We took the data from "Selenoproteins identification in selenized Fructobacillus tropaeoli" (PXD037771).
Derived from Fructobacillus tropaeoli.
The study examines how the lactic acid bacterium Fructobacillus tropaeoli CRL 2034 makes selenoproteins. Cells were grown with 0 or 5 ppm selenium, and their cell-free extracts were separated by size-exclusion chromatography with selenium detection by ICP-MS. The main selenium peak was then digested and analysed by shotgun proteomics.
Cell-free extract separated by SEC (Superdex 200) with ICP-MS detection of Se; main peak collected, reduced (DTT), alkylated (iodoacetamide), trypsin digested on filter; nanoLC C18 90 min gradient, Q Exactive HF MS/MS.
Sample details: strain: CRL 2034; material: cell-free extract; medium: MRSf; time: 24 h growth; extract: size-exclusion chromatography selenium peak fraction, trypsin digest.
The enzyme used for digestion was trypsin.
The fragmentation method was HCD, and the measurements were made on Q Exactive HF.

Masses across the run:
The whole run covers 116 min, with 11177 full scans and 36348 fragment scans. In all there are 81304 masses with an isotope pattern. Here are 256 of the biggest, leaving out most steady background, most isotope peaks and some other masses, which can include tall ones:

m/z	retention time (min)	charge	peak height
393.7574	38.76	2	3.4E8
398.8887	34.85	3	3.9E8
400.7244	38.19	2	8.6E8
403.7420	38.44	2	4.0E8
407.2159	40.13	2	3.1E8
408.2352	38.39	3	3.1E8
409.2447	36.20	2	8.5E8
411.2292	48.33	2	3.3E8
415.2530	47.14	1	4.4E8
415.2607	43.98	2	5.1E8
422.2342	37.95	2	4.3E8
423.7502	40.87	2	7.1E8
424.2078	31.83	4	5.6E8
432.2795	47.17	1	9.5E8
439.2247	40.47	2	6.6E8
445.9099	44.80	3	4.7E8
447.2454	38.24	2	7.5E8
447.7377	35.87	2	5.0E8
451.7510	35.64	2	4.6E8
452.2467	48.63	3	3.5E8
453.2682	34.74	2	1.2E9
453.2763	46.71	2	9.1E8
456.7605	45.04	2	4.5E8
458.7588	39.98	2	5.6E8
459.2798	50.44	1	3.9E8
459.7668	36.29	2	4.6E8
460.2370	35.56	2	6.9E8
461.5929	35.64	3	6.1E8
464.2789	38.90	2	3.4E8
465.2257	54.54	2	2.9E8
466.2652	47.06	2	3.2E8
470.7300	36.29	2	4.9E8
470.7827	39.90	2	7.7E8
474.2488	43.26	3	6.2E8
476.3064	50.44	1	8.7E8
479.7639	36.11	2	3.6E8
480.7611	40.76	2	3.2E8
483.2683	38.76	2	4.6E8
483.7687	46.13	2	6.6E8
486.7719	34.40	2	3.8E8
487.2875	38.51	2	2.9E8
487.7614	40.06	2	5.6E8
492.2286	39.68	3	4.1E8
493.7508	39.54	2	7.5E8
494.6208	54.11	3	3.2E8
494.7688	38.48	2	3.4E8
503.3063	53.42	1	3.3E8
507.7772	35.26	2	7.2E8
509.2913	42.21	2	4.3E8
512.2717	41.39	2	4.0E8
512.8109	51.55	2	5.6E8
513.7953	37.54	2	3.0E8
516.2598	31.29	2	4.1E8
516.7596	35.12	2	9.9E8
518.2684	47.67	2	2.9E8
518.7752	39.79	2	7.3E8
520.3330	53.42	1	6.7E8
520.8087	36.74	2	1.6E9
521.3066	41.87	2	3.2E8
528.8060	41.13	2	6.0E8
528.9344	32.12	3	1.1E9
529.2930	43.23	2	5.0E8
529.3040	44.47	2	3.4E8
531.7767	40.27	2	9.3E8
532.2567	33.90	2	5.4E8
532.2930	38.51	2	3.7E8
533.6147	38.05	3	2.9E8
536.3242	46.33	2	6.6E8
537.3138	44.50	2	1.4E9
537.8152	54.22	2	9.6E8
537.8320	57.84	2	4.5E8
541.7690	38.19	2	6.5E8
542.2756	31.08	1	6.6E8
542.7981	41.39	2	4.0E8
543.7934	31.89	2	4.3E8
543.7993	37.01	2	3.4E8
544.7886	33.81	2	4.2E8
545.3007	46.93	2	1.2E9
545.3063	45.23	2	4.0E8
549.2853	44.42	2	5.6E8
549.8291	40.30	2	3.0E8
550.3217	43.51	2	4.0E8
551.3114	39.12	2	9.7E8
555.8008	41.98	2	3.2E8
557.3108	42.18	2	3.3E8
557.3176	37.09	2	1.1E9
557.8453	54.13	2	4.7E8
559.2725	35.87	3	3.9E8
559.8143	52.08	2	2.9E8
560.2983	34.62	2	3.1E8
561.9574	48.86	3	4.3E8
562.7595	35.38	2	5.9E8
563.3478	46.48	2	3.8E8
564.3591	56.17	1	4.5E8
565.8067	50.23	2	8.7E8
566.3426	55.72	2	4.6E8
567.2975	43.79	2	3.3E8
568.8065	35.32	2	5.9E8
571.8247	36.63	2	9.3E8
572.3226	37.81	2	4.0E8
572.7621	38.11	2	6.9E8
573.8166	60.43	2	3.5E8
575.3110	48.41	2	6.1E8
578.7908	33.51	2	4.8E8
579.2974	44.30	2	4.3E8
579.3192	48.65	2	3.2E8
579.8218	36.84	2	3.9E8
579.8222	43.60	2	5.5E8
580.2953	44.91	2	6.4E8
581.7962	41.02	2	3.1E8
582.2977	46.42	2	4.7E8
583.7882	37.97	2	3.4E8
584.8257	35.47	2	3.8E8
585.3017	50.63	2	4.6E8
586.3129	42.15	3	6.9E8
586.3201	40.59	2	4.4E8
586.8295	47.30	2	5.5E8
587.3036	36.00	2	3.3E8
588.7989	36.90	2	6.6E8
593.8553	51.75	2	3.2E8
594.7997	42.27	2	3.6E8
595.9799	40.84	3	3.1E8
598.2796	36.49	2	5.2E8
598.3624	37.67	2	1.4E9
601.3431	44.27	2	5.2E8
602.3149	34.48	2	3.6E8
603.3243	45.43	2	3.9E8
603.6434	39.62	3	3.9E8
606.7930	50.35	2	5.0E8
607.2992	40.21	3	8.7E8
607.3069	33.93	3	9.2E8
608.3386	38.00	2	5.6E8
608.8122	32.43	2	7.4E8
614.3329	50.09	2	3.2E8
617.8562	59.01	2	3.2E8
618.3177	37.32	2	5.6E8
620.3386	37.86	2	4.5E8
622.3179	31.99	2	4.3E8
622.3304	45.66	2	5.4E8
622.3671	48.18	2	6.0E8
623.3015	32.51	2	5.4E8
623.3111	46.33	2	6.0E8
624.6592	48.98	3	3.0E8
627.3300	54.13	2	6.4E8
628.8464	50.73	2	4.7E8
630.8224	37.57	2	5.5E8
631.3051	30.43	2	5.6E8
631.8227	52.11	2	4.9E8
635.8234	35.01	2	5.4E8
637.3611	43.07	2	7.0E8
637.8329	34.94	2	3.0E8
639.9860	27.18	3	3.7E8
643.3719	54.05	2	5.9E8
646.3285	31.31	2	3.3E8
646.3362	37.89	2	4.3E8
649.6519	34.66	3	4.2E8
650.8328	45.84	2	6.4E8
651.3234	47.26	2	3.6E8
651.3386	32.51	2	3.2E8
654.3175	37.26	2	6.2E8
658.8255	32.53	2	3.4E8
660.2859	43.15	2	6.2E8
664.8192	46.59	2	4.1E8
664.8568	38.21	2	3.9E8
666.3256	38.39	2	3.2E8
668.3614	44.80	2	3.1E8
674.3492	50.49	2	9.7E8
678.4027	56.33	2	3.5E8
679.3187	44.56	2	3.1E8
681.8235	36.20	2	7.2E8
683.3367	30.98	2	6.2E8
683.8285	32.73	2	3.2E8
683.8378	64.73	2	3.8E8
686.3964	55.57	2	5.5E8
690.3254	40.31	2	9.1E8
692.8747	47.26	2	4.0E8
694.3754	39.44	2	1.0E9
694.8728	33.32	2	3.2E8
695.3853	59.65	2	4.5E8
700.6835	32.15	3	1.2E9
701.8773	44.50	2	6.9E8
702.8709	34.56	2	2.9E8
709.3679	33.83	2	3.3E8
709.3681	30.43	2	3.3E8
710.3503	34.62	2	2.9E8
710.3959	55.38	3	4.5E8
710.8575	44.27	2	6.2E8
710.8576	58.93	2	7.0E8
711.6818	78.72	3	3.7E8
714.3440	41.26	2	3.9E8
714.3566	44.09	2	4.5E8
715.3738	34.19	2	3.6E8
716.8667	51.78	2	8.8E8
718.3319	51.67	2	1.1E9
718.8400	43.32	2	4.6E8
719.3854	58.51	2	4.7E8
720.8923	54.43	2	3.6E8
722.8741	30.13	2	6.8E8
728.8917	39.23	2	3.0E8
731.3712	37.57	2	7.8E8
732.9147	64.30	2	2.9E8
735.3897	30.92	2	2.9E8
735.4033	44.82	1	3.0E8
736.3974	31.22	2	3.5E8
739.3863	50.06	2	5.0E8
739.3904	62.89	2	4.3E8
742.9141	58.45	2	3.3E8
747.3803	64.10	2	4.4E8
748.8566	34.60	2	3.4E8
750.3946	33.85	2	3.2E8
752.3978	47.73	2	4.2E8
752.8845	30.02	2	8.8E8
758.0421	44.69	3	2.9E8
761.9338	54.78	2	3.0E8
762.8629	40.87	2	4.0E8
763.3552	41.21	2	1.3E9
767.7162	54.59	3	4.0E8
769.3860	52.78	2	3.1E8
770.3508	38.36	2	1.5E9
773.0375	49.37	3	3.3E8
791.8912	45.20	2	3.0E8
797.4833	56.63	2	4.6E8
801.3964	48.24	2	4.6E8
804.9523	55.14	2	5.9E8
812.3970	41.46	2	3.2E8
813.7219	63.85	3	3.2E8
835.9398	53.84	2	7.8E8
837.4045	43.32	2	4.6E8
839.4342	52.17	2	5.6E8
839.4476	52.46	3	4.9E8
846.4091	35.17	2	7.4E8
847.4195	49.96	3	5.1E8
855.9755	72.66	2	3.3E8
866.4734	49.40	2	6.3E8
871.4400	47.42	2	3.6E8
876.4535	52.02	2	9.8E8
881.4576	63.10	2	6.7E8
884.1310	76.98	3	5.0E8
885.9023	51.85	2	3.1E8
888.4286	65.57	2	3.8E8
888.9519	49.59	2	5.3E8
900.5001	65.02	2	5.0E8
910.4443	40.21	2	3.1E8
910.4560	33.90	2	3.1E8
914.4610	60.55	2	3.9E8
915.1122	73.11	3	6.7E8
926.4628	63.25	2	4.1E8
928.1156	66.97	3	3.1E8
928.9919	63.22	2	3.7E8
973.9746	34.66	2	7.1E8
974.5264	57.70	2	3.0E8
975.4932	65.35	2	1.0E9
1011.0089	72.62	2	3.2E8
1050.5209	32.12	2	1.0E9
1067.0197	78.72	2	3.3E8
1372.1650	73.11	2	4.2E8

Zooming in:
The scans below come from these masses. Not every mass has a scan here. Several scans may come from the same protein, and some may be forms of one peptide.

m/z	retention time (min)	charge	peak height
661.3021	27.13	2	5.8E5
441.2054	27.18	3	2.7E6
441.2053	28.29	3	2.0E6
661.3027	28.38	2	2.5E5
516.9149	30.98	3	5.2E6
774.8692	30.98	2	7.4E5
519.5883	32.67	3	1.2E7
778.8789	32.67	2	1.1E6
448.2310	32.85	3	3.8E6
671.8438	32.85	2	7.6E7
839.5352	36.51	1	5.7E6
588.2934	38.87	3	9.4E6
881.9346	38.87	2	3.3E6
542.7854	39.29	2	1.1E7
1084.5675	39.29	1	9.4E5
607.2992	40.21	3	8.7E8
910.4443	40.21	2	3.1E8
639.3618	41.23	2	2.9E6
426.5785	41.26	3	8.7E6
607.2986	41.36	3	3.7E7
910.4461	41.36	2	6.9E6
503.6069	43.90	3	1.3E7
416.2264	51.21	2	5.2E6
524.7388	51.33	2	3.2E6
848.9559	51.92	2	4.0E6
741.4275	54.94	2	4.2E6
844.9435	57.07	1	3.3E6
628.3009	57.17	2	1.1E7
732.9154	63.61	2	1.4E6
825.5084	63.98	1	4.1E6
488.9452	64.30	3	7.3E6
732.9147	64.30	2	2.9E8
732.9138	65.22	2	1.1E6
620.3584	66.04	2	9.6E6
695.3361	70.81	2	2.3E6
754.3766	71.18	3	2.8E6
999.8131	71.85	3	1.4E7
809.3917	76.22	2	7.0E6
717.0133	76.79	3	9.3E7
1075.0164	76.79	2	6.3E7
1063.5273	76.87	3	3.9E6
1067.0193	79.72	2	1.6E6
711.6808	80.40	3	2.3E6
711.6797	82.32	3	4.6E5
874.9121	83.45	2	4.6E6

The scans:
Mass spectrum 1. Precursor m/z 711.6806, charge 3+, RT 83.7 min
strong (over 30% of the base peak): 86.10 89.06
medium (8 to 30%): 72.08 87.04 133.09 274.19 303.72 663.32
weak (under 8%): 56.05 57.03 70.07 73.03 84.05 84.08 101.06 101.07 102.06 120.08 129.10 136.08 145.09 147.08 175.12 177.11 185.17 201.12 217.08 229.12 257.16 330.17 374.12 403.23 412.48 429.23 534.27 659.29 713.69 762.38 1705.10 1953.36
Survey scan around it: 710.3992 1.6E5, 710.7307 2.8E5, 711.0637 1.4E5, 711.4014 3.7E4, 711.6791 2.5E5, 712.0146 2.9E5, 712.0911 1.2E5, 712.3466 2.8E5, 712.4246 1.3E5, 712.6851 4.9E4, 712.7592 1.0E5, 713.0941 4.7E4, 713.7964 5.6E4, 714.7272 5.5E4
Peak assignments: 72.08: immonium V | 84.05: immonium E-H2O | 86.10: immonium L/I | 102.06: immonium E | 175.12: y_1 | 201.12: DL-CO internal | 217.08: b_2 | 229.12: DL internal | 257.16: y_2-NH3 | 274.19: y_2 | 330.17: b_3 | 403.23: y_3 | 429.23: b_4 | 534.27: y_4 | 659.29: b_6 | 663.32: y_5 | 762.38: y_6
Top hit: TDLVDDEELIDLVEMEVR
Match probability: 99%
Not ruled out: -

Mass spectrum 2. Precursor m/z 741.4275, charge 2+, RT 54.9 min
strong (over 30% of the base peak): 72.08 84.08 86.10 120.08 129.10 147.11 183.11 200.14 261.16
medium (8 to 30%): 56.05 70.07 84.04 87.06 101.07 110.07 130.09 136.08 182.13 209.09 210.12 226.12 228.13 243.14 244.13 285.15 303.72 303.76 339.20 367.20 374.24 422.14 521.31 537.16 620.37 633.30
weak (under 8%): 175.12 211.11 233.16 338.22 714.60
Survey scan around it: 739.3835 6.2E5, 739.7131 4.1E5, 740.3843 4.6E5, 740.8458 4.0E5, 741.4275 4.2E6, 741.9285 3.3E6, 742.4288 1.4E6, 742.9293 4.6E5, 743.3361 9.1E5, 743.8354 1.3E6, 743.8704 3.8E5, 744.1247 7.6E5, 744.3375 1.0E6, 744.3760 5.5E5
Peak assignments: 72.08: immonium V | 84.04: immonium E-H2O | 84.08: immonium K-NH3 | 86.10: immonium L/I | 87.06: immonium N | 101.07: a_1 | 110.07: immonium H | 120.08: immonium F | 129.10: y_1-H2O | 130.09: y_1-NH3 | 147.11: y_1 | 200.14: a_2 | 210.12: b_2-H2O | 211.11: b_2-NH3 | 228.13: b_2 | 243.14: y_2-H2O | 244.13: y_2-NH3 | 261.16: y_2 | 285.15: b_3 | 367.20: b_4-NH3 | 374.24: y_3 | 521.31: y_4 | 620.37: y_5 | 633.30: b_6-NH3
Top hit: QVGVEHLVVFLNK
Match probability: 99%
Not ruled out: -

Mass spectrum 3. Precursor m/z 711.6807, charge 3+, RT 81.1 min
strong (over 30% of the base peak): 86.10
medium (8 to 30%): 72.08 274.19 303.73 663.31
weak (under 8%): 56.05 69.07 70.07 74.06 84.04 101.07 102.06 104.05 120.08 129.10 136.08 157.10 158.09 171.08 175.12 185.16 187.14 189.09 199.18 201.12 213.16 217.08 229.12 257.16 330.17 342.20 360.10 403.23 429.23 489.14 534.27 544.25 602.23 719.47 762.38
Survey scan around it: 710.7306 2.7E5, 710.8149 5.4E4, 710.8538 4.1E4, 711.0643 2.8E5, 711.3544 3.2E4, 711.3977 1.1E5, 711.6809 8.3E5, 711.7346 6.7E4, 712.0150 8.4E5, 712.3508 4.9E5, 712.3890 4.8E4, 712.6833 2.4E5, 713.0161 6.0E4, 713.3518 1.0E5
Same precursor as scan 1, but 3 min earlier. Recurring here: scan 1's b_3, b_4, y_1, y_2, y_3, y_4, y_5 and y_6.
Peak assignments: 72.08: immonium V | 74.06: a_1 | 84.04: immonium E-H2O | 86.10: immonium L/I | 102.06: immonium E | 104.05: immonium M | 158.09: y_1-NH3 | 175.12: y_1 | 185.16: LV-CO internal | 189.09: a_2 | 201.12: DL-CO internal | 213.16: LV internal | 217.08: b_2 | 229.12: DL internal | 257.16: y_2-NH3 | 274.19: y_2 | 330.17: b_3 | 342.20: LID internal | 360.10: DDE internal | 403.23: y_3 | 429.23: b_4 | 489.14: DDEE internal | 534.27: y_4 | 663.31: y_5 | 762.38: y_6
Top hit: TDLVDDEELIDLVEMEVR
Match probability: 99%
Not ruled out: -

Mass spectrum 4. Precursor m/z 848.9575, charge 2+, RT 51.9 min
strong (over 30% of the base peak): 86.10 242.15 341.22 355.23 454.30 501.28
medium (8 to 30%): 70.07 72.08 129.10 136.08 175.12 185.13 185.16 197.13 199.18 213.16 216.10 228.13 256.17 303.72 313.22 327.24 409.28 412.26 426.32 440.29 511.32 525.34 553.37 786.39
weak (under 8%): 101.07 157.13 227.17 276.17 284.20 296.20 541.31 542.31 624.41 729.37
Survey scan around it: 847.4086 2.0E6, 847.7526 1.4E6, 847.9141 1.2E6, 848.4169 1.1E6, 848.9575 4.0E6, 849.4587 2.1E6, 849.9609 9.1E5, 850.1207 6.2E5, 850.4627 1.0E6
Peak assignments: 70.07: immonium P | 72.08: immonium V | 86.10: immonium L/I | 101.07: a_2 | 157.13: AI-CO internal | 175.12: y_1 | 185.13: AI internal | 185.16: LV-CO internal | 199.18: IL-CO internal | 213.16: LV internal | 227.17: IL internal | 242.15: b_3 | 276.17: y_2 | 327.24: a_4 | 341.22: VVAA internal | 355.23: b_4 | 454.30: b_5 | 501.28: y_4 | 553.37: b_6 | 624.41: b_7 | 729.37: y_6 | 786.39: y_7
Top hit: GAILVVAATDGPMPQTR
Match probability: 99%
Not ruled out: -

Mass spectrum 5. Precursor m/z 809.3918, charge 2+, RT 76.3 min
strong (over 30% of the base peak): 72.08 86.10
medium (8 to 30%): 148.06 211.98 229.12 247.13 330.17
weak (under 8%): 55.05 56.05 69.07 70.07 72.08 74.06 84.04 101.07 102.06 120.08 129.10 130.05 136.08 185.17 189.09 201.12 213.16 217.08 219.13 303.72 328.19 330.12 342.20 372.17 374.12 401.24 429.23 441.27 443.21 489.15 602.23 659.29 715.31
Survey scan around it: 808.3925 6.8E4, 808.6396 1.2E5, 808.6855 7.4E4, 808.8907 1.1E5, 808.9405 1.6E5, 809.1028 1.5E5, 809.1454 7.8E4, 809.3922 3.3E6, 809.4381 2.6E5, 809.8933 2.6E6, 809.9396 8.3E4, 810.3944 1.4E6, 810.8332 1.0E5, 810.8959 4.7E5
Relative to scan 1, the neutral mass is about 515.25 Da lighter. The peaks in common include scan 1's b_2, b_3, b_4 and b_6. Moved by the same mass: that scan's y_5 to 148.06 (y_1 here), y_6 to 247.13 (y_2 here).
Peak assignments: 72.08: immonium V | 74.06: a_1 | 84.04: immonium E-H2O | 86.10: immonium L/I | 102.06: immonium E | 130.05: y_1-H2O | 148.06: y_1 | 185.17: LV-CO internal | 189.09: a_2 | 213.16: LV internal | 217.08: b_2 | 229.12: y_2-H2O | 247.13: y_2 | 328.19: DLV internal | 330.17: b_3 | 342.20: y_3-H2O | 372.17: EEL internal | 374.12: DEE internal | 401.24: a_4 | 429.23: b_4 | 441.27: IDLV internal | 443.21: DLVD internal | 489.15: DDEE internal | 659.29: b_6
Top hit: TDLVDDEELIDLVE
Match probability: 80%
Not ruled out: -

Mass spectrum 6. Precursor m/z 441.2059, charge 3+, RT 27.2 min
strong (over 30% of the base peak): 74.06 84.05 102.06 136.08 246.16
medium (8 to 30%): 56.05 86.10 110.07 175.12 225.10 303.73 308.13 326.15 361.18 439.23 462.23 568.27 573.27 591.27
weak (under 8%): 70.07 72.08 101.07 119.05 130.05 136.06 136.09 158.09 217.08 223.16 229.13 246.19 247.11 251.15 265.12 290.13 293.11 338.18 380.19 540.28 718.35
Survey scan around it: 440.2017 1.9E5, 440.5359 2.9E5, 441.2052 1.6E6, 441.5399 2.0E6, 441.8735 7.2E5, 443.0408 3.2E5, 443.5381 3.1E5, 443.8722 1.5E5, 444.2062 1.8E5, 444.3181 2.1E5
Peak assignments: 74.06: a_1 | 84.05: immonium E-H2O | 86.10: immonium L/I | 102.06: immonium E | 110.07: immonium H | 136.08: immonium Y | 158.09: y_1-NH3 | 175.12: y_1 | 217.08: TD internal | 223.16: HI-CO internal | 225.10: SH internal | 229.13: y_2-NH3 | 246.16: y_2 | 251.15: HI internal | 265.12: EY-CO internal | 293.11: EY internal | 308.13: b_3-H2O | 326.15: b_3 | 338.18: SHI internal | 361.18: y_3 | 380.19: HIE internal | 439.23: b_4 | 462.23: y_4 | 540.28: a_5 | 568.27: b_5 | 573.27: y_5-H2O | 591.27: y_5
Top hit: TSHIEYETDAR
Match probability: 99%
Not ruled out: -

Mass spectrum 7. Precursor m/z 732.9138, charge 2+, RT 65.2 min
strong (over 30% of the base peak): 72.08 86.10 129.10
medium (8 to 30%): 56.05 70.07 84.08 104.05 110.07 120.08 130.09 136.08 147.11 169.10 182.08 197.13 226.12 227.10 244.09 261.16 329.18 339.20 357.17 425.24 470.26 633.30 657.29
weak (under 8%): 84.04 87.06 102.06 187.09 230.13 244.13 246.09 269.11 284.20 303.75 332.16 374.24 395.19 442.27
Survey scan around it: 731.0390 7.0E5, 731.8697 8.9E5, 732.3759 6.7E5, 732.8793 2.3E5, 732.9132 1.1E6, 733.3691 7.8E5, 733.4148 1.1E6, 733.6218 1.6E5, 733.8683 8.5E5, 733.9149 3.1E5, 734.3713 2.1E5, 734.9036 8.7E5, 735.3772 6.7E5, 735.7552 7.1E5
Relative to scan 2, the neutral mass is about 17.03 Da lighter. Recurring here: that scan's y_1, y_2 and y_3.
Peak assignments: 72.08: immonium V | 84.04: a_1 | 84.08: immonium K-NH3 | 86.10: immonium L/I | 87.06: immonium N | 102.06: immonium E | 110.07: immonium H | 120.08: immonium F | 129.10: y_1-H2O | 130.09: y_1-NH3 | 147.11: y_1 | 244.13: y_2-NH3 | 261.16: y_2 | 374.24: y_3 | 633.30: b_6
Top hit: [Gln->pyro-Glu]-QVGVEHLVVFLNK
Match probability: 90%
Not ruled out: -

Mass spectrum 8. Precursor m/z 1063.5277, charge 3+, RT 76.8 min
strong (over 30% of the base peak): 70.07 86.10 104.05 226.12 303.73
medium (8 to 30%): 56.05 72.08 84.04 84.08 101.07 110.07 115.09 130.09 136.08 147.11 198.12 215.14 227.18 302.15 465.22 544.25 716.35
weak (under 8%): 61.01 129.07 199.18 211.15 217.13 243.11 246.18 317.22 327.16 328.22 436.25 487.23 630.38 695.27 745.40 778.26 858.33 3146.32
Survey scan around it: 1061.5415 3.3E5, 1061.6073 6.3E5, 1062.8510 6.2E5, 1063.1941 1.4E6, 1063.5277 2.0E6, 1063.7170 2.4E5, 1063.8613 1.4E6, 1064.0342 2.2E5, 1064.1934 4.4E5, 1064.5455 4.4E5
Peak assignments: 70.07: immonium P | 72.08: immonium V | 84.04: immonium E-H2O | 84.08: immonium K-NH3 | 86.10: immonium L/I | 101.07: immonium Q | 104.05: immonium M | 110.07: immonium H | 129.07: GA internal | 130.09: y_1-NH3 | 136.08: immonium Y | 147.11: y_1 | 198.12: PQ-CO internal | 215.14: LT internal | 226.12: PQ internal | 227.18: LL internal | 243.11: GGGA internal | 246.18: y_2 | 302.15: GML internal | 317.22: y_3 | 327.16: TPQ internal | 328.22: LLT internal | 436.25: PQPI internal | 465.22: b_4 | 487.23: PFGGGA internal | 630.38: y_6 | 695.27: b_6 | 745.40: y_7 | 858.33: b_7
Top hit: HNNVDDYPFGGGAGMLLTPQPIFDALEAVK at M+2
Match probability: 90%
Not ruled out: -

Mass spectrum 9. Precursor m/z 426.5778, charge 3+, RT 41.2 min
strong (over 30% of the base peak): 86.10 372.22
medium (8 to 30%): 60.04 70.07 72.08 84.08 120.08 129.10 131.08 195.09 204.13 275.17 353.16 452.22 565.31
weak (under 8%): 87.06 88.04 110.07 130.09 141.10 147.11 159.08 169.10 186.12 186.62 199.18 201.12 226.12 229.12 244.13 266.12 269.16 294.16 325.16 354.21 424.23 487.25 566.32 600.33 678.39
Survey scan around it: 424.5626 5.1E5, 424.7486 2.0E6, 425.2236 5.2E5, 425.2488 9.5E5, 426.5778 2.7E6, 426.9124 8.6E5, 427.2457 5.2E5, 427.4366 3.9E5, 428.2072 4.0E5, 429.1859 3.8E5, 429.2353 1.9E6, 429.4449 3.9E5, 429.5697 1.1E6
Peak assignments: 60.04: a_1 | 70.07: immonium P | 72.08: immonium V | 84.08: immonium K-NH3 | 86.10: immonium L/I | 88.04: immonium D | 110.07: immonium H | 129.10: y_1-H2O | 130.09: y_1-NH3 | 131.08: a_2 | 141.10: PA-CO internal | 147.11: y_1 | 159.08: b_2 | 169.10: PA internal | 186.12: y_2-H2O | 186.62: y_4²⁺ | 195.09: GH internal | 201.12: LD-CO internal | 204.13: y_2 | 226.12: PAG internal | 229.12: LD internal | 244.13: y_5²⁺ | 266.12: AGH internal | 275.17: y_3 | 294.16: GHV internal | 325.16: a_4 | 353.16: b_4 | 354.21: y_4-H2O | 372.22: y_4 | 424.23: a_5 | 452.22: b_5 | 487.25: y_5 | 565.31: b_6 | 600.33: y_6 | 678.39: b_7
Top hit: SAGHVILLDPAGK
Match probability: 99%
Not ruled out: -

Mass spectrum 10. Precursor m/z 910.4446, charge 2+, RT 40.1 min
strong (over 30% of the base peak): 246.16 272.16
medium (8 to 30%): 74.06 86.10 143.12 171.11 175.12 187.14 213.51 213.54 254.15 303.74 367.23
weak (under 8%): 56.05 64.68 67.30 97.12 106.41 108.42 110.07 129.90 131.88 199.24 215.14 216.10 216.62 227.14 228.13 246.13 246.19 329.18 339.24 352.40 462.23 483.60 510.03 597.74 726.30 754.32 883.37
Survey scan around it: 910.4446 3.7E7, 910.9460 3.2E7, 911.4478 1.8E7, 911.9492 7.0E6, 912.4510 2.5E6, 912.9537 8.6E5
Compared with scan 6, this peptide measures about 498.28 Da heavier. Recurring here: scan 6's y_1, y_2 and y_4.
Peak assignments: 74.06: immonium T | 86.10: immonium L/I | 110.07: immonium H | 143.12: a_2 | 171.11: b_2 | 175.12: y_1 | 187.14: IT-CO internal | 215.14: IT internal | 216.10: NT internal | 228.13: IN internal | 246.16: y_2 | 254.15: b_3-H2O | 272.16: b_3 | 329.18: TIN internal | 367.23: b_4-H2O | 462.23: y_4 | 883.37: y_7
Top hit: GITINTSHIEYETDAR
Match probability: 90%
Not ruled out: -

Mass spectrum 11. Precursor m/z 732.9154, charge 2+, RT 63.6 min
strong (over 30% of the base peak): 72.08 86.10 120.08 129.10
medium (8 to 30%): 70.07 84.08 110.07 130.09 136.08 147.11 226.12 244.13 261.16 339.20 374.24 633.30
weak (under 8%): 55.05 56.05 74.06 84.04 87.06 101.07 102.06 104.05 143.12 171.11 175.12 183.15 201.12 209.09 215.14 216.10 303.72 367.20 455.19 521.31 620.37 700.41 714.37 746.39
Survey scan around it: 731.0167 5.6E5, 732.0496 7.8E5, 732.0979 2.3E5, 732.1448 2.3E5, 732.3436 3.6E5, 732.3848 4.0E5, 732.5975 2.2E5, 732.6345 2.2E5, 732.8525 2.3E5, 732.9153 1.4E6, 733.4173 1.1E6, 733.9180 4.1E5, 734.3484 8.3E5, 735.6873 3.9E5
The same precursor as scan 7, but 2 min earlier. The peaks in common include that scan's b_6, y_1, y_2 and y_3.
Peak assignments: 72.08: immonium V | 84.04: a_1 | 84.08: immonium K-NH3 | 86.10: immonium L/I | 87.06: immonium N | 101.07: immonium Q | 102.06: immonium E | 110.07: immonium H | 120.08: immonium F | 129.10: y_1-H2O | 130.09: y_1-NH3 | 147.11: y_1 | 244.13: y_2-NH3 | 261.16: y_2 | 339.20: a_4 | 367.20: b_4 | 374.24: y_3 | 521.31: y_4 | 620.37: y_5 | 633.30: b_6 | 746.39: b_7
Top hit: [Gln->pyro-Glu]-QVGVEHLVVFLNK
Match probability: 99%
Not ruled out: -

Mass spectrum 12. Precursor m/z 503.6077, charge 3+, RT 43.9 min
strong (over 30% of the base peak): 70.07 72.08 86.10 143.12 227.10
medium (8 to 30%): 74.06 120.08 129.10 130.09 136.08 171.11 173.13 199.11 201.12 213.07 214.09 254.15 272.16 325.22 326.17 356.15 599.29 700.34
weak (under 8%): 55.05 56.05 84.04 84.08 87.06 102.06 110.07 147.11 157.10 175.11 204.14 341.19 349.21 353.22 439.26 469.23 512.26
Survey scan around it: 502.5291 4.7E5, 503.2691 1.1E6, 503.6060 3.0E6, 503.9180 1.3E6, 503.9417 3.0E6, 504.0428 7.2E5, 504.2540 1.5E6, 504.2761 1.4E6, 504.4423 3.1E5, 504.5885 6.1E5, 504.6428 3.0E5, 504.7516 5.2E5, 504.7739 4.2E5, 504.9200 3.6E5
Peak assignments: 70.07: immonium P | 72.08: immonium V | 74.06: y_1²⁺ | 84.04: immonium E-H2O | 84.08: immonium K-NH3 | 86.10: immonium L/I | 87.06: immonium N | 102.06: immonium E | 110.07: immonium H | 129.10: y_1-H2O | 130.09: y_1-NH3 | 143.12: a_2 | 147.11: y_1 | 171.11: b_2 | 173.13: TV-CO internal | 199.11: PE-CO internal | 201.12: TV internal | 204.14: y_2 | 227.10: PE internal | 254.15: b_3-H2O | 272.16: b_3 | 326.17: VPE internal | 341.19: y_3 | 353.22: b_4-H2O | 439.26: PEVL internal | 512.26: y_5 | 599.29: y_6 | 700.34: y_7
Top hit: GLTVPEVLTSGNHGK
Match probability: 99%
Not ruled out: -

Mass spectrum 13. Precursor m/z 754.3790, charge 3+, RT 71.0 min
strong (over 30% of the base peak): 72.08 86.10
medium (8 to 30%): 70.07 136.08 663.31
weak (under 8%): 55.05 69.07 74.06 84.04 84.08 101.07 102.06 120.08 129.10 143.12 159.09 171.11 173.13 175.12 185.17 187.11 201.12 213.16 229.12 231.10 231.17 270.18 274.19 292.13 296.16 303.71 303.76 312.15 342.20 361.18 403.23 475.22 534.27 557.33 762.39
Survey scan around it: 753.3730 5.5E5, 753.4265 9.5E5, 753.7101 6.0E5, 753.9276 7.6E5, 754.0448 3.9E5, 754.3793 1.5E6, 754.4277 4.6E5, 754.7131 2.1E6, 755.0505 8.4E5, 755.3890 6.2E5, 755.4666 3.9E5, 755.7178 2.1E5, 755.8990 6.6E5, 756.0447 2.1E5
Against scan 3, the neutral mass is about 128.09 Da heavier. Shared peaks include scan 3's y_1, y_2, y_3, y_4, y_5 and y_6. Shifted by that mass: that scan's b_4 to 557.33 (b_5 here).
Peak assignments: 72.08: immonium V | 74.06: immonium T | 84.04: immonium E-H2O | 84.08: immonium K-NH3 | 86.10: immonium L/I | 102.06: immonium E | 175.12: y_1 | 185.17: LV-CO internal | 201.12: DL-CO internal | 213.16: LV internal | 229.12: DL internal | 274.19: y_2 | 342.20: LID internal | 403.23: y_3 | 534.27: y_4 | 557.33: b_5 | 663.31: y_5 | 762.39: y_6
Top hit: KTDLVDDEELIDLVEMEVR
Match probability: 90%
Not ruled out: -

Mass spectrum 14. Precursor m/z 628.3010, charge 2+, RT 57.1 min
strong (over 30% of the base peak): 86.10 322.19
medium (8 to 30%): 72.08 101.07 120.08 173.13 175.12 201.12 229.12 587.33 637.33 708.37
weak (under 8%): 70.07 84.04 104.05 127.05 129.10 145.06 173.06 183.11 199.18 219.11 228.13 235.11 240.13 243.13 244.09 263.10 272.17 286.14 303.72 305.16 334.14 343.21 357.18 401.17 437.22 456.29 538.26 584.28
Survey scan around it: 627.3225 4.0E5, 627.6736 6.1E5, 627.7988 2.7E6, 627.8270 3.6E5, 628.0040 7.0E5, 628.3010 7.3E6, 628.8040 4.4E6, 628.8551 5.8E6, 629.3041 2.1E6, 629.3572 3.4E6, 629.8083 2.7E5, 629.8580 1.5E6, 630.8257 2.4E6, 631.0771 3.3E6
Peak assignments: 72.08: immonium V | 86.10: immonium L/I | 120.08: immonium F | 145.06: a_2 | 173.06: b_2 | 173.13: VT-CO internal | 175.12: y_1 | 183.11: VT-H2O internal | 201.12: VT internal | 219.11: FA internal | 229.12: DL internal | 235.11: DF-CO internal | 263.10: DF internal | 286.14: b_3 | 305.16: y_2-NH3 | 322.19: y_2 | 334.14: DFA internal | 401.17: b_4 | 437.22: y_3 | 538.26: y_4 | 637.33: y_5 | 708.37: y_6
Top hit: GDLDFAVTDFR
Match probability: 99%
Not ruled out: -

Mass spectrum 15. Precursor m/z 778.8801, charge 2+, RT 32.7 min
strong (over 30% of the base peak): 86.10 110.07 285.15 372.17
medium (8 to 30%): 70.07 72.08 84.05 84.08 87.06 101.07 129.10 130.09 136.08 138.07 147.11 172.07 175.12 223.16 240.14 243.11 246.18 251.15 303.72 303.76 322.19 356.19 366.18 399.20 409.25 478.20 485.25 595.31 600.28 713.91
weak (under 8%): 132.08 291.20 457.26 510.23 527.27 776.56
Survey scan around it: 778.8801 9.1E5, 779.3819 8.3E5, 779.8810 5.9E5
Peak assignments: 70.07: immonium P | 72.08: immonium V | 84.08: immonium K-NH3 | 86.10: immonium L/I | 110.07: immonium H | 129.10: y_1-H2O | 130.09: y_1-NH3 | 136.08: immonium Y | 147.11: y_1 | 223.16: HI-CO internal | 246.18: y_2 | 251.15: HI internal | 322.19: AHI internal | 366.18: HID internal | 372.17: b_3 | 409.25: y_3 | 457.26: a_4 | 485.25: b_4 | 595.31: y_5 | 600.28: b_5
Top hit: YAHIDAPGHADYVK
Match probability: 99%
Not ruled out: -

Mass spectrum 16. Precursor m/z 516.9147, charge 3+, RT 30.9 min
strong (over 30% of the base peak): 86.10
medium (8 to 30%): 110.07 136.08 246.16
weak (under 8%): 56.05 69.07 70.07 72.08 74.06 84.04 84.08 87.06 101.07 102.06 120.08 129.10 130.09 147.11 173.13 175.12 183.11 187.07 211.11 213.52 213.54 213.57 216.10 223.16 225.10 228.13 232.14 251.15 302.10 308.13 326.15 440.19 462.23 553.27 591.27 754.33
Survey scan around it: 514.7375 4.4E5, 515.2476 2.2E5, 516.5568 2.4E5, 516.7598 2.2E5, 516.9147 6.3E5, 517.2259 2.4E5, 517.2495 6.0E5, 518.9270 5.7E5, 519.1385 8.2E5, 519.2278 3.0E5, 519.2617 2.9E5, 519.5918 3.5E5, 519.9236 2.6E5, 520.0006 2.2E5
Against scan 6, this peptide measures about 227.13 Da heavier. The peaks in common include that scan's y_1, y_2, y_4 and y_5. Shifted by that mass: that scan's b_3 to 553.27 (b_5 here).
Peak assignments: 74.06: immonium T | 84.04: immonium E-H2O | 86.10: immonium L/I | 87.06: immonium N | 102.06: immonium E | 110.07: immonium H | 136.08: immonium Y | 175.12: y_1 | 187.07: DA internal | 211.11: b_2-NH3 | 216.10: NT internal | 223.16: HI-CO internal | 225.10: SH internal | 228.13: b_2 | 246.16: y_2 | 251.15: HI internal | 308.13: TSH-H2O internal | 326.15: TSH internal | 440.19: NTSH internal | 462.23: y_4 | 553.27: b_5 | 591.27: y_5 | 754.33: y_6
Top hit: INTSHIEYETDAR
Match probability: 99%
Not ruled out: -

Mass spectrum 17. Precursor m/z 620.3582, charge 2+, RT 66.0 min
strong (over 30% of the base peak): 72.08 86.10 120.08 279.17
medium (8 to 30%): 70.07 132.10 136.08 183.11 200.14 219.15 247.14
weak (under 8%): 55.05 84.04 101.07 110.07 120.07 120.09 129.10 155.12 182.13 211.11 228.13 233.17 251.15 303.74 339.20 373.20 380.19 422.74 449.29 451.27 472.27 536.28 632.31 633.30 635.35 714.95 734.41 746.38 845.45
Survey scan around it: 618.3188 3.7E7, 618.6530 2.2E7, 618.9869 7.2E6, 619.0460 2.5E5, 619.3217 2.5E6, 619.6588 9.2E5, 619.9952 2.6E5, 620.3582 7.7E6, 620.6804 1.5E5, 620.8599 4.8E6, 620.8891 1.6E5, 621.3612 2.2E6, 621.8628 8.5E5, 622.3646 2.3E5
Peak assignments: no ion series assigned
Top hit: not identified

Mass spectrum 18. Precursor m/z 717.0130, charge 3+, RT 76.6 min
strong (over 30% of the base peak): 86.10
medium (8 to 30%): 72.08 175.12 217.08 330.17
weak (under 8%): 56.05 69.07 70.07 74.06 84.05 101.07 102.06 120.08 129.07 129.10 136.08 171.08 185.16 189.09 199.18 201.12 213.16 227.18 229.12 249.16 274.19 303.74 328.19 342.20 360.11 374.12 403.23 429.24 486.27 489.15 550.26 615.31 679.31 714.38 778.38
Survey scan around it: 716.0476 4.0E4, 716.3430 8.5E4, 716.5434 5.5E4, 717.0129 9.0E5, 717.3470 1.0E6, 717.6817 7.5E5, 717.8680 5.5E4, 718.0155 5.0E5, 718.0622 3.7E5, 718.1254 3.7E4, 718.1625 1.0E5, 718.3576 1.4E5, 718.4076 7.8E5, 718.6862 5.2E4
Against scan 3, the neutral mass is about 16.00 Da heavier. Shared peaks include scan 3's b_2, b_3, b_4, y_1, y_2 and y_3. Shifted by that mass: scan 3's y_4 to 550.26, y_5 to 679.31, y_6 to 778.38.
Peak assignments: 72.08: immonium V | 74.06: a_1 | 84.05: immonium E-H2O | 86.10: immonium L/I | 102.06: immonium E | 175.12: y_1 | 185.16: LV-CO internal | 189.09: a_2 | 199.18: LI-CO internal | 201.12: DL-CO internal | 213.16: LV internal | 217.08: b_2 | 227.18: LI internal | 229.12: DL internal | 274.19: y_2 | 328.19: DLV internal | 330.17: b_3 | 342.20: LID internal | 360.11: DDE internal | 374.12: DEE internal | 403.23: y_3 | 429.24: b_4 | 486.27: y_4-CH4SO | 489.15: DDEE internal | 550.26: y_4 | 615.31: y_5-CH4SO | 679.31: y_5 | 714.38: y_6-CH4SO | 778.38: y_6
Top hit: TDLVDDEELIDLVEM[Oxidation]EVR
Match probability: 99%
Not ruled out: -

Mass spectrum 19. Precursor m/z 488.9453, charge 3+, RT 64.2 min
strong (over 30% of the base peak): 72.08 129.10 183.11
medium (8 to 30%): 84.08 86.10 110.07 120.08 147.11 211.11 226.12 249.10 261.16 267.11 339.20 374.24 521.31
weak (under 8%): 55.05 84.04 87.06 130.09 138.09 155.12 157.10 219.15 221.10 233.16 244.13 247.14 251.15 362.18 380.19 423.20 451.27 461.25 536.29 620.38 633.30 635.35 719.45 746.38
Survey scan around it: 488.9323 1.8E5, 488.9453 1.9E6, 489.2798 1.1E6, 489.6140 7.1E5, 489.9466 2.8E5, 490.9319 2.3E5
The same neutral mass as scan 7, at another charge. Shared peaks include scan 7's b_6, y_1, y_2 and y_3.
Peak assignments: 72.08: immonium V | 84.04: a_1 | 84.08: immonium K-NH3 | 86.10: immonium L/I | 87.06: immonium N | 110.07: immonium H | 120.08: immonium F | 129.10: y_1-H2O | 130.09: y_1-NH3 | 147.11: y_1 | 157.10: VG internal | 183.11: a_2 | 211.11: b_2 | 219.15: VF-CO internal | 244.13: y_2-NH3 | 247.14: VF internal | 249.10: EH-H2O internal | 251.15: HL internal | 261.16: y_2 | 267.11: EH internal | 362.18: EHL-H2O internal | 374.24: y_3 | 380.19: EHL internal | 423.20: GVEH internal | 521.31: y_4 | 620.38: y_5 | 633.30: b_6 | 719.45: y_6 | 746.38: b_7
Top hit: [Gln->pyro-Glu]-QVGVEHLVVFLNK
Match probability: 99%
Not ruled out: -

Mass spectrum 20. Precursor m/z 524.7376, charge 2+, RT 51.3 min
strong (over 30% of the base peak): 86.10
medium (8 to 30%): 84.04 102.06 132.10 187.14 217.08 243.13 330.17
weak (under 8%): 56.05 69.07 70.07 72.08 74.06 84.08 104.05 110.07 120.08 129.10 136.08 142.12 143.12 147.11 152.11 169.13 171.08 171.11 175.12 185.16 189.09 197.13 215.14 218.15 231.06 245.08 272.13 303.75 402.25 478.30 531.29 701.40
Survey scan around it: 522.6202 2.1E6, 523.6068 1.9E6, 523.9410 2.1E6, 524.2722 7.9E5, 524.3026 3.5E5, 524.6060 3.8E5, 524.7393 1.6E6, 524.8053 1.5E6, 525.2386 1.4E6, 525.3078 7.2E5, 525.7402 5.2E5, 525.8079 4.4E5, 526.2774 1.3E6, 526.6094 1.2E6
Peak assignments: no ion series assigned
Top hit: no confident match

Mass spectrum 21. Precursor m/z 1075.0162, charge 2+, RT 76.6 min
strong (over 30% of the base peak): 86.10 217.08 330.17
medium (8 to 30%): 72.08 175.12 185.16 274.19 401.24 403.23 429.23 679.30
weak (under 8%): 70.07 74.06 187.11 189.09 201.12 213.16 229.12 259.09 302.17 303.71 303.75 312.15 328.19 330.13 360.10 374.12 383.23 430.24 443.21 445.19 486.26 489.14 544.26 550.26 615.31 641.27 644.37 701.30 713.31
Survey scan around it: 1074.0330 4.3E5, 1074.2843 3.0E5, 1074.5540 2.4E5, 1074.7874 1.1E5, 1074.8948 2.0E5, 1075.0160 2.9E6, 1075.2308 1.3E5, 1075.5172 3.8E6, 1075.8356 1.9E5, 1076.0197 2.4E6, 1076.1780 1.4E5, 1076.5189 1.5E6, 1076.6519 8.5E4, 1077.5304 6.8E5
The same neutral mass as scan 18, in a different charge state and at about the same time. The peaks in common include scan 18's b_2, b_3, b_4, y_1, y_2, y_3, y_4 and y_5.
Peak assignments: 72.08: immonium V | 74.06: a_1 | 86.10: immonium L/I | 175.12: y_1 | 185.16: LV-CO internal | 189.09: a_2 | 201.12: DL-CO internal | 213.16: LV internal | 217.08: b_2 | 229.12: DL internal | 259.09: EE internal | 274.19: y_2 | 302.17: a_3 | 312.15: b_3-H2O | 328.19: DLV internal | 330.13: VDD internal | 330.17: b_3 | 360.10: DDE internal | 374.12: DEE internal | 401.24: a_4 | 403.23: y_3 | 429.23: b_4 | 443.21: DLVD internal | 486.26: y_4-CH4SO | 489.14: DDEE internal | 544.26: b_5 | 550.26: y_4 | 615.31: y_5-CH4SO | 641.27: b_6-H2O | 679.30: y_5
Top hit: TDLVDDEELIDLVEM[Oxidation]EVR
Match probability: 99%
Not ruled out: -

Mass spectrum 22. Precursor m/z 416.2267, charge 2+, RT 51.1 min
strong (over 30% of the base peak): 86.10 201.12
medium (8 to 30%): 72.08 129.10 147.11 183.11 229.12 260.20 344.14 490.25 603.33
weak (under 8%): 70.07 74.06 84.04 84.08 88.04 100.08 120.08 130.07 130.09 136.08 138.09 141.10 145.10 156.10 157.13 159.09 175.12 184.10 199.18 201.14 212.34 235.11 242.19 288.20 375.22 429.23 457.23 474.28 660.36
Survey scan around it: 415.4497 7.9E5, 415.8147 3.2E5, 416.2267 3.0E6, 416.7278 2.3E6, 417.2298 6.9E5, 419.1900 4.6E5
Peak assignments: 84.08: immonium K-NH3 | 86.10: immonium L/I | 88.04: a_1 | 129.10: y_1-H2O | 130.09: y_1-NH3 | 147.11: y_1 | 201.12: a_2 | 229.12: b_2 | 242.19: y_2-H2O | 260.20: y_2 | 344.14: LDD internal | 375.22: y_3 | 429.23: a_4 | 457.23: b_4 | 490.25: y_4 | 603.33: y_5
Top hit: DLLDDIK
Match probability: 90%
Not ruled out: DLIDDIK [5%]
Mass alone cannot separate the I and L versions.

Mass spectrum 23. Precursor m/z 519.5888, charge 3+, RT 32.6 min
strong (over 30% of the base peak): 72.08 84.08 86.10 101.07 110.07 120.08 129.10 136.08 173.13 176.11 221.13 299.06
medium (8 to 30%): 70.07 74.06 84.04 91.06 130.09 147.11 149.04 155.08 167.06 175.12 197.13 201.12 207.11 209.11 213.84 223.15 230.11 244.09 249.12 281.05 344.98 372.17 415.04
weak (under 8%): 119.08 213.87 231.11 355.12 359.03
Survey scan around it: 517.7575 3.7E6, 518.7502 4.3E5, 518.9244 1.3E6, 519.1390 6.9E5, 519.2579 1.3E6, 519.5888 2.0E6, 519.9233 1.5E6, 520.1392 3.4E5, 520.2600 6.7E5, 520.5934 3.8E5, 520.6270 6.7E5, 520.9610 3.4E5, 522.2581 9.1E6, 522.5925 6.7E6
Peak assignments: no ion series assigned
Top hit: no reliable match

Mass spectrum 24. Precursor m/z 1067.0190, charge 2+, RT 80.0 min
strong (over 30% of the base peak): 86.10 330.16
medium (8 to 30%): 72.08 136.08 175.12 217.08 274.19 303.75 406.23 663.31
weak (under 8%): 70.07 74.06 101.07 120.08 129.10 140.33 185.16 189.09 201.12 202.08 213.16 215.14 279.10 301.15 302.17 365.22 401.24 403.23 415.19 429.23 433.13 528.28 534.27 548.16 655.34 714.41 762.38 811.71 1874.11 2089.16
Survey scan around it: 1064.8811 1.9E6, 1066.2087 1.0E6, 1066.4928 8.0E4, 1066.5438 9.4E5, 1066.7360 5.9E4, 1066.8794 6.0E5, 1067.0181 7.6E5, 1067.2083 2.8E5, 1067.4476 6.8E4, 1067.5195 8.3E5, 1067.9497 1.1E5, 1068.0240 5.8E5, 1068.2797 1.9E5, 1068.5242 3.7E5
Same neutral mass as scan 3, at another charge. Shared peaks include scan 3's b_3, b_4, y_1, y_2, y_3, y_4, y_5 and y_6.
Peak assignments: 72.08: immonium V | 74.06: a_1 | 86.10: immonium L/I | 175.12: y_1 | 185.16: LV-CO internal | 189.09: a_2 | 213.16: LV internal | 217.08: b_2 | 274.19: y_2 | 302.17: a_3 | 330.16: b_3 | 401.24: a_4 | 403.23: y_3 | 429.23: b_4 | 534.27: y_4 | 663.31: y_5 | 762.38: y_6
Top hit: TDLVDDEELIDLVEMEVR
Match probability: 99%
Not ruled out: -

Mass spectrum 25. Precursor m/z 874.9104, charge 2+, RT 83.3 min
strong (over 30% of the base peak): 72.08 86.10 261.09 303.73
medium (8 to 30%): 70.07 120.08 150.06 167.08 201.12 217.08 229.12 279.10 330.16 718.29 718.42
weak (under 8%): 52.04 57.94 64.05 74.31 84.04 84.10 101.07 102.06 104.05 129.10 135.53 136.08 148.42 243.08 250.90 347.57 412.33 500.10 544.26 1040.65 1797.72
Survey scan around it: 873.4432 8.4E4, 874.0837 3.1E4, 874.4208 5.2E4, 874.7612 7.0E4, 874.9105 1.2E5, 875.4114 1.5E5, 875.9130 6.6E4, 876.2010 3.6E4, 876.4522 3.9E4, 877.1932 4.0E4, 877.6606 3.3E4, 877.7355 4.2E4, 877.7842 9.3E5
Against scan 1, this peptide measures about 384.21 Da lighter. Recurring here: scan 1's b_2 and b_3. Moved by the same mass: that scan's y_4 to 150.06 (y_1 here), y_5 to 279.10 (y_2 here).
Peak assignments: 72.08: immonium V | 84.04: immonium E-H2O | 86.10: immonium L/I | 102.06: immonium E | 104.05: immonium M | 150.06: y_1 | 201.12: DL-CO internal | 217.08: b_2 | 229.12: DL internal | 261.09: y_2-H2O | 279.10: y_2 | 330.16: b_3 | 544.26: b_5
Top hit: TDLVDDEELIDLVEM
Match probability: 85%
Not ruled out: -

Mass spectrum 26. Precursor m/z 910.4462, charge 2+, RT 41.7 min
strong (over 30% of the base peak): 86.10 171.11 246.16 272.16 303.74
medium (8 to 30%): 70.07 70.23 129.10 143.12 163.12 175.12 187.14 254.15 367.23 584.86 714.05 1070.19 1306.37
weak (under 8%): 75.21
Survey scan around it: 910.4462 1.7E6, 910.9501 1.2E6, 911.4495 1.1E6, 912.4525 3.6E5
Same precursor as scan 10, but 2 min later. The peaks in common include that scan's b_2, b_3, y_1 and y_2.
Peak assignments: 86.10: immonium L/I | 143.12: a_2 | 171.11: b_2 | 175.12: y_1 | 246.16: y_2 | 254.15: b_3-H2O | 272.16: b_3 | 367.23: b_4-H2O
Top hit: GITINTSHIEYETDAR
Match probability: 90%
Not ruled out: -

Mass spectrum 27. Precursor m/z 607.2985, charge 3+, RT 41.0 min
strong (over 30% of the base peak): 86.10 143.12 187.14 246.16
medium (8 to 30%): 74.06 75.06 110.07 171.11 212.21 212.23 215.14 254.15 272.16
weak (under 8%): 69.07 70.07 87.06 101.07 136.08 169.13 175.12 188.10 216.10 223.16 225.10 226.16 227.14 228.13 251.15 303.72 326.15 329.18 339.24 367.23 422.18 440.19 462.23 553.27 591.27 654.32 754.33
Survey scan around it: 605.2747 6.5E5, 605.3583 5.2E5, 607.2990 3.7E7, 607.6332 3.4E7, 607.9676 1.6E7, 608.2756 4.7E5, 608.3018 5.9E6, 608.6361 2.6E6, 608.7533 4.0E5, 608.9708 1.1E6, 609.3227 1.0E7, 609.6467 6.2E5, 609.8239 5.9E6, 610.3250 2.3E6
Same neutral mass as scan 10, at another charge. The peaks in common include that scan's b_2, b_3, y_1, y_2 and y_4.
Peak assignments: 74.06: immonium T | 86.10: immonium L/I | 87.06: immonium N | 110.07: immonium H | 136.08: immonium Y | 143.12: a_2 | 171.11: b_2 | 175.12: y_1 | 187.14: IT-CO internal | 188.10: NT-CO internal | 215.14: IT internal | 216.10: NT internal | 223.16: HI-CO internal | 225.10: SH internal | 228.13: IN internal | 246.16: y_2 | 251.15: HI internal | 254.15: b_3-H2O | 272.16: b_3 | 326.15: TSH internal | 329.18: TIN internal | 367.23: b_4-H2O | 440.19: NTSH internal | 462.23: y_4 | 591.27: y_5 | 754.33: y_6
Top hit: GITINTSHIEYETDAR
Match probability: 90%
Not ruled out: -

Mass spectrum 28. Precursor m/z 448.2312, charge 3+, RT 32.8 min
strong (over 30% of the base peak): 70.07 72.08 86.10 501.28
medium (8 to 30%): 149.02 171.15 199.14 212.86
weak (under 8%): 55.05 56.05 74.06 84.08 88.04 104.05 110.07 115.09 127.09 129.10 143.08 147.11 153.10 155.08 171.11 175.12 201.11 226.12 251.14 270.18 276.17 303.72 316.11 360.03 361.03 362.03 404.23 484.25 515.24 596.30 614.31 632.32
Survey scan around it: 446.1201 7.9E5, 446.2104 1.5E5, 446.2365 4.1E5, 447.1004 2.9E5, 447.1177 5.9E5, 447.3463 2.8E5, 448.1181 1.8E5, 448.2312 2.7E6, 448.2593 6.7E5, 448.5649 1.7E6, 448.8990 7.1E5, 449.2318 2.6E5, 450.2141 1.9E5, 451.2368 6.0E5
Relative to scan 4, the neutral mass is about 354.23 Da lighter. Shared peaks include that scan's y_1, y_2 and y_4. Shifted by that mass: scan 4's b_6 to 199.14 (b_2 here), b_7 to 270.18 (b_3 here).
Peak assignments: 70.07: immonium P | 72.08: immonium V | 74.06: immonium T | 88.04: immonium D | 104.05: immonium M | 115.09: AA-CO internal | 127.09: GP-CO internal | 143.08: AA internal | 155.08: GP internal | 171.11: VA internal | 171.15: a_2 | 175.12: y_1 | 199.14: b_2 | 226.12: PQ internal | 251.14: y_4²⁺ | 270.18: b_3 | 276.17: y_2 | 404.23: y_3 | 484.25: y_4-NH3 | 501.28: y_4 | 596.30: b_7-H2O | 614.31: b_7 | 632.32: y_5
Top hit: VVAATDGPMPQTR
Match probability: 99%
Not ruled out: -

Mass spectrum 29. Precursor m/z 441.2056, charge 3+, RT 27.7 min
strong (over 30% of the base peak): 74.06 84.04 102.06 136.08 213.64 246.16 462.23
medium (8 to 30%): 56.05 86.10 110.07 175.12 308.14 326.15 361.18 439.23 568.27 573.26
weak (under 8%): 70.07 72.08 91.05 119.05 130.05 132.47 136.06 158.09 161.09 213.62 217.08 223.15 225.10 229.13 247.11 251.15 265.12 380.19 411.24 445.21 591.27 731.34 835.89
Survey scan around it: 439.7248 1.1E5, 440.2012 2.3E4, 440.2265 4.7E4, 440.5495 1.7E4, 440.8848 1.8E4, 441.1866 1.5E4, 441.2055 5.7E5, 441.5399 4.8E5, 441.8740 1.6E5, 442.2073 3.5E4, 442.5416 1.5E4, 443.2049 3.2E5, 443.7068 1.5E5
The same precursor as scan 6 and at about the same time. Recurring here: scan 6's b_3, b_4, b_5, y_1, y_2, y_3, y_4 and y_5.
Peak assignments: 74.06: a_1 | 84.04: immonium E-H2O | 86.10: immonium L/I | 102.06: immonium E | 110.07: immonium H | 136.08: immonium Y | 158.09: y_1-NH3 | 161.09: a_2 | 175.12: y_1 | 217.08: TD internal | 223.15: HI-CO internal | 225.10: SH internal | 229.13: y_2-NH3 | 246.16: y_2 | 251.15: HI internal | 308.14: b_3-H2O | 326.15: b_3 | 361.18: y_3 | 380.19: HIE internal | 411.24: a_4 | 439.23: b_4 | 462.23: y_4 | 568.27: b_5 | 573.26: y_5-H2O | 591.27: y_5 | 731.34: b_6
Top hit: TSHIEYETDAR
Match probability: 99%
Not ruled out: -

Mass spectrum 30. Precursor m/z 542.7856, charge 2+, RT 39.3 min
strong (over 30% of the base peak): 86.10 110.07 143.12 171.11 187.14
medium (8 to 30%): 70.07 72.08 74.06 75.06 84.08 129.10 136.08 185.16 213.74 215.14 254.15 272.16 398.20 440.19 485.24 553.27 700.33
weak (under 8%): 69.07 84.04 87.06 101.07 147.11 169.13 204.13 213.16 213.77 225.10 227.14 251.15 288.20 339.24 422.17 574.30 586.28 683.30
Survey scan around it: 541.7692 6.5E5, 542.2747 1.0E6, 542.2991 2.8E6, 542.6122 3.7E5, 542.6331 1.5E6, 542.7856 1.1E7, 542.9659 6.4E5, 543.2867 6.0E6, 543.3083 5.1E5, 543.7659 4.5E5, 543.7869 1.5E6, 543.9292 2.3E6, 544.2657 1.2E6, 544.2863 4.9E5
Peak assignments: 74.06: immonium T | 84.04: immonium E-H2O | 86.10: immonium L/I | 87.06: immonium N | 110.07: immonium H | 143.12: a_2 | 171.11: b_2 | 187.14: IT-CO internal | 215.14: IT internal | 225.10: SH internal | 251.15: HI internal | 254.15: b_3-H2O | 272.16: b_3 | 398.20: y_3 | 440.19: NTSH internal | 485.24: y_4 | 586.28: y_5 | 683.30: y_6-NH3 | 700.33: y_6
Top hit: GITINTSHIE
Match probability: 99%
Not ruled out: -

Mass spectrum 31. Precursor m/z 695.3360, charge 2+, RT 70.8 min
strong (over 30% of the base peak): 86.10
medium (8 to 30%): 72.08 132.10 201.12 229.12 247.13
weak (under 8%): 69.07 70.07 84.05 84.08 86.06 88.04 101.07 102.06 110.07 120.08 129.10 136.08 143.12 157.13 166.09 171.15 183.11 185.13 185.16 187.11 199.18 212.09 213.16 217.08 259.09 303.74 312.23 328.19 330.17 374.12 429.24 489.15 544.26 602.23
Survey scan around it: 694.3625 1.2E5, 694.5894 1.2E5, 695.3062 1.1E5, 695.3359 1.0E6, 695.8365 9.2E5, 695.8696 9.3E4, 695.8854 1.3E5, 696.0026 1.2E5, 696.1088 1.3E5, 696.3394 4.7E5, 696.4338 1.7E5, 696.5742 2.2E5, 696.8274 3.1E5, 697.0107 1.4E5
Compared with scan 25, the neutral mass is about 359.15 Da lighter. The peaks in common include scan 25's b_2, b_3 and b_5.
Peak assignments: 72.08: immonium V | 84.05: immonium E-H2O | 86.10: immonium L/I | 88.04: immonium D | 102.06: immonium E | 132.10: y_1 | 185.16: LV-CO internal | 213.16: LV internal | 217.08: b_2 | 229.12: y_2-H2O | 247.13: y_2 | 259.09: EE internal | 328.19: DLV internal | 330.17: b_3 | 374.12: DEE internal | 429.24: b_4 | 489.15: DDEE internal | 544.26: b_5
Top hit: TDLVDDEELIDL
Match probability: 99%
Not ruled out: -

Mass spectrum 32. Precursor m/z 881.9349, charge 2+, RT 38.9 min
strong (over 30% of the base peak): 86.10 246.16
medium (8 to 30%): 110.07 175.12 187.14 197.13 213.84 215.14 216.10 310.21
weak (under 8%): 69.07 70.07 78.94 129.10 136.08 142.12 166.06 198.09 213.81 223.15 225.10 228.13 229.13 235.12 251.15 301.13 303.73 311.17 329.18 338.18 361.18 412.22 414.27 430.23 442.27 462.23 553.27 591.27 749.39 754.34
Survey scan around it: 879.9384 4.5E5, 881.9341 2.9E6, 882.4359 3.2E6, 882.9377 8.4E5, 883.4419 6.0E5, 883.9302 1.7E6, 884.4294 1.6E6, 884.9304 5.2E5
Compared with scan 27, the neutral mass is about 57.02 Da lighter. Recurring here: that scan's y_1, y_2, y_4, y_5 and y_6. Moved by the same mass: that scan's b_3 to 215.14 (b_2 here).
Peak assignments: 86.10: immonium L/I | 110.07: immonium H | 136.08: immonium Y | 175.12: y_1 | 187.14: a_2 | 197.13: b_2-H2O | 198.09: NT-H2O internal | 215.14: b_2 | 216.10: NT internal | 223.15: HI-CO internal | 225.10: SH internal | 228.13: IN internal | 229.13: y_2-NH3 | 246.16: y_2 | 251.15: HI internal | 310.21: b_3-H2O | 329.18: TIN internal | 338.18: SHI internal | 361.18: y_3 | 414.27: a_4 | 430.23: TINT internal | 442.27: b_4 | 462.23: y_4 | 591.27: y_5 | 749.39: b_7-H2O | 754.34: y_6
Top hit: ITINTSHIEYETDAR
Match probability: 99%
Not ruled out: -

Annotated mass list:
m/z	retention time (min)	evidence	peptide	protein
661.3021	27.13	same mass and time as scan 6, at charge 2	TSHIEYETDAR	tuf
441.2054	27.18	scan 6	TSHIEYETDAR	tuf
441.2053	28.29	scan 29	TSHIEYETDAR	tuf
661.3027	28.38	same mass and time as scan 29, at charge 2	TSHIEYETDAR	tuf
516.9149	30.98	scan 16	INTSHIEYETDAR	tuf
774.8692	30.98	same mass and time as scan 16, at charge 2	INTSHIEYETDAR	tuf
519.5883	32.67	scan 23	unknown	-
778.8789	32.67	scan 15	YAHIDAPGHADYVK	tuf
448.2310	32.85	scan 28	VVAATDGPMPQTR	tuf
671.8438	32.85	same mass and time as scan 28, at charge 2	VVAATDGPMPQTR	tuf
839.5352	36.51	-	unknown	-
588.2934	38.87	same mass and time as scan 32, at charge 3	ITINTSHIEYETDAR	tuf
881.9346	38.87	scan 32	ITINTSHIEYETDAR	tuf
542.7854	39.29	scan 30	GITINTSHIE	tuf
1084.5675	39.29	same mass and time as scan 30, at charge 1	GITINTSHIE	tuf
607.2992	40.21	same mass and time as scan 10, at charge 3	GITINTSHIEYETDAR	tuf
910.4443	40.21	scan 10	GITINTSHIEYETDAR	tuf
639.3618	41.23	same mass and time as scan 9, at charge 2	SAGHVILLDPAGK	trmD
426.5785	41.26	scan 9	SAGHVILLDPAGK	trmD
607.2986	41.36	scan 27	GITINTSHIEYETDAR	tuf
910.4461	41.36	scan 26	GITINTSHIEYETDAR	tuf
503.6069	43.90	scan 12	GLTVPEVLTSGNHGK	trmD
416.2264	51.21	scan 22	DLLDDIK	trmD
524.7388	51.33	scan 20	unknown	-
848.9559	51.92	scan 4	GAILVVAATDGPMPQTR	tuf
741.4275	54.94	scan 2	QVGVEHLVVFLNK	tuf
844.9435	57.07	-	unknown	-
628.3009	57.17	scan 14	GDLDFAVTDFR	trmD
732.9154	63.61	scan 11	[Gln->pyro-Glu]-QVGVEHLVVFLNK	tuf
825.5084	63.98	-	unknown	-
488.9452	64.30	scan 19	[Gln->pyro-Glu]-QVGVEHLVVFLNK	tuf
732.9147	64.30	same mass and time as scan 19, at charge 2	[Gln->pyro-Glu]-QVGVEHLVVFLNK	tuf
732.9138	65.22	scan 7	[Gln->pyro-Glu]-QVGVEHLVVFLNK	tuf
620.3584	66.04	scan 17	unknown	-
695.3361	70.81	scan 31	TDLVDDEELIDL	tuf
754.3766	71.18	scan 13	KTDLVDDEELIDLVEMEVR	tuf
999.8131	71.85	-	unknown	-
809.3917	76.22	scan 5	TDLVDDEELIDLVE (uncertain)	tuf, if the peptide is right
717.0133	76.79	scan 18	TDLVDDEELIDLVEM[Oxidation]EVR	tuf
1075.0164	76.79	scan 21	TDLVDDEELIDLVEM[Oxidation]EVR	tuf
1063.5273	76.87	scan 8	HNNVDDYPFGGGAGMLLTPQPIFDALEAVK at M+2	trmD
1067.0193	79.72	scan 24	TDLVDDEELIDLVEMEVR	tuf
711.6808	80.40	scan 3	TDLVDDEELIDLVEMEVR	tuf
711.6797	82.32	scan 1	TDLVDDEELIDLVEMEVR	tuf
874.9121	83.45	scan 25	TDLVDDEELIDLVEM	tuf

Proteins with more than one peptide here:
- Scans 1, 2, 3, 4, 6, 7, 10, 11, 13, 15, 16, 18, 19, 21, 24, 25, 26, 27, 28, 29, 30, 31 and 32: 13 peptides of Elongation factor Tu (tuf, A0A3F3H228). These scans cover residues 60-75, 77-90, 101-117 and 125-155 of its 395 residues. Scan 5 may belong here too.
- Scans 8, 9, 12, 14 and 22: 5 peptides of tRNA (guanine-N(1)-)-methyltransferase (trmD, A0ABM9MP63). These scans cover residues 36-46, 53-82, 89-101, 197-211 and 243-249 of its 255 residues.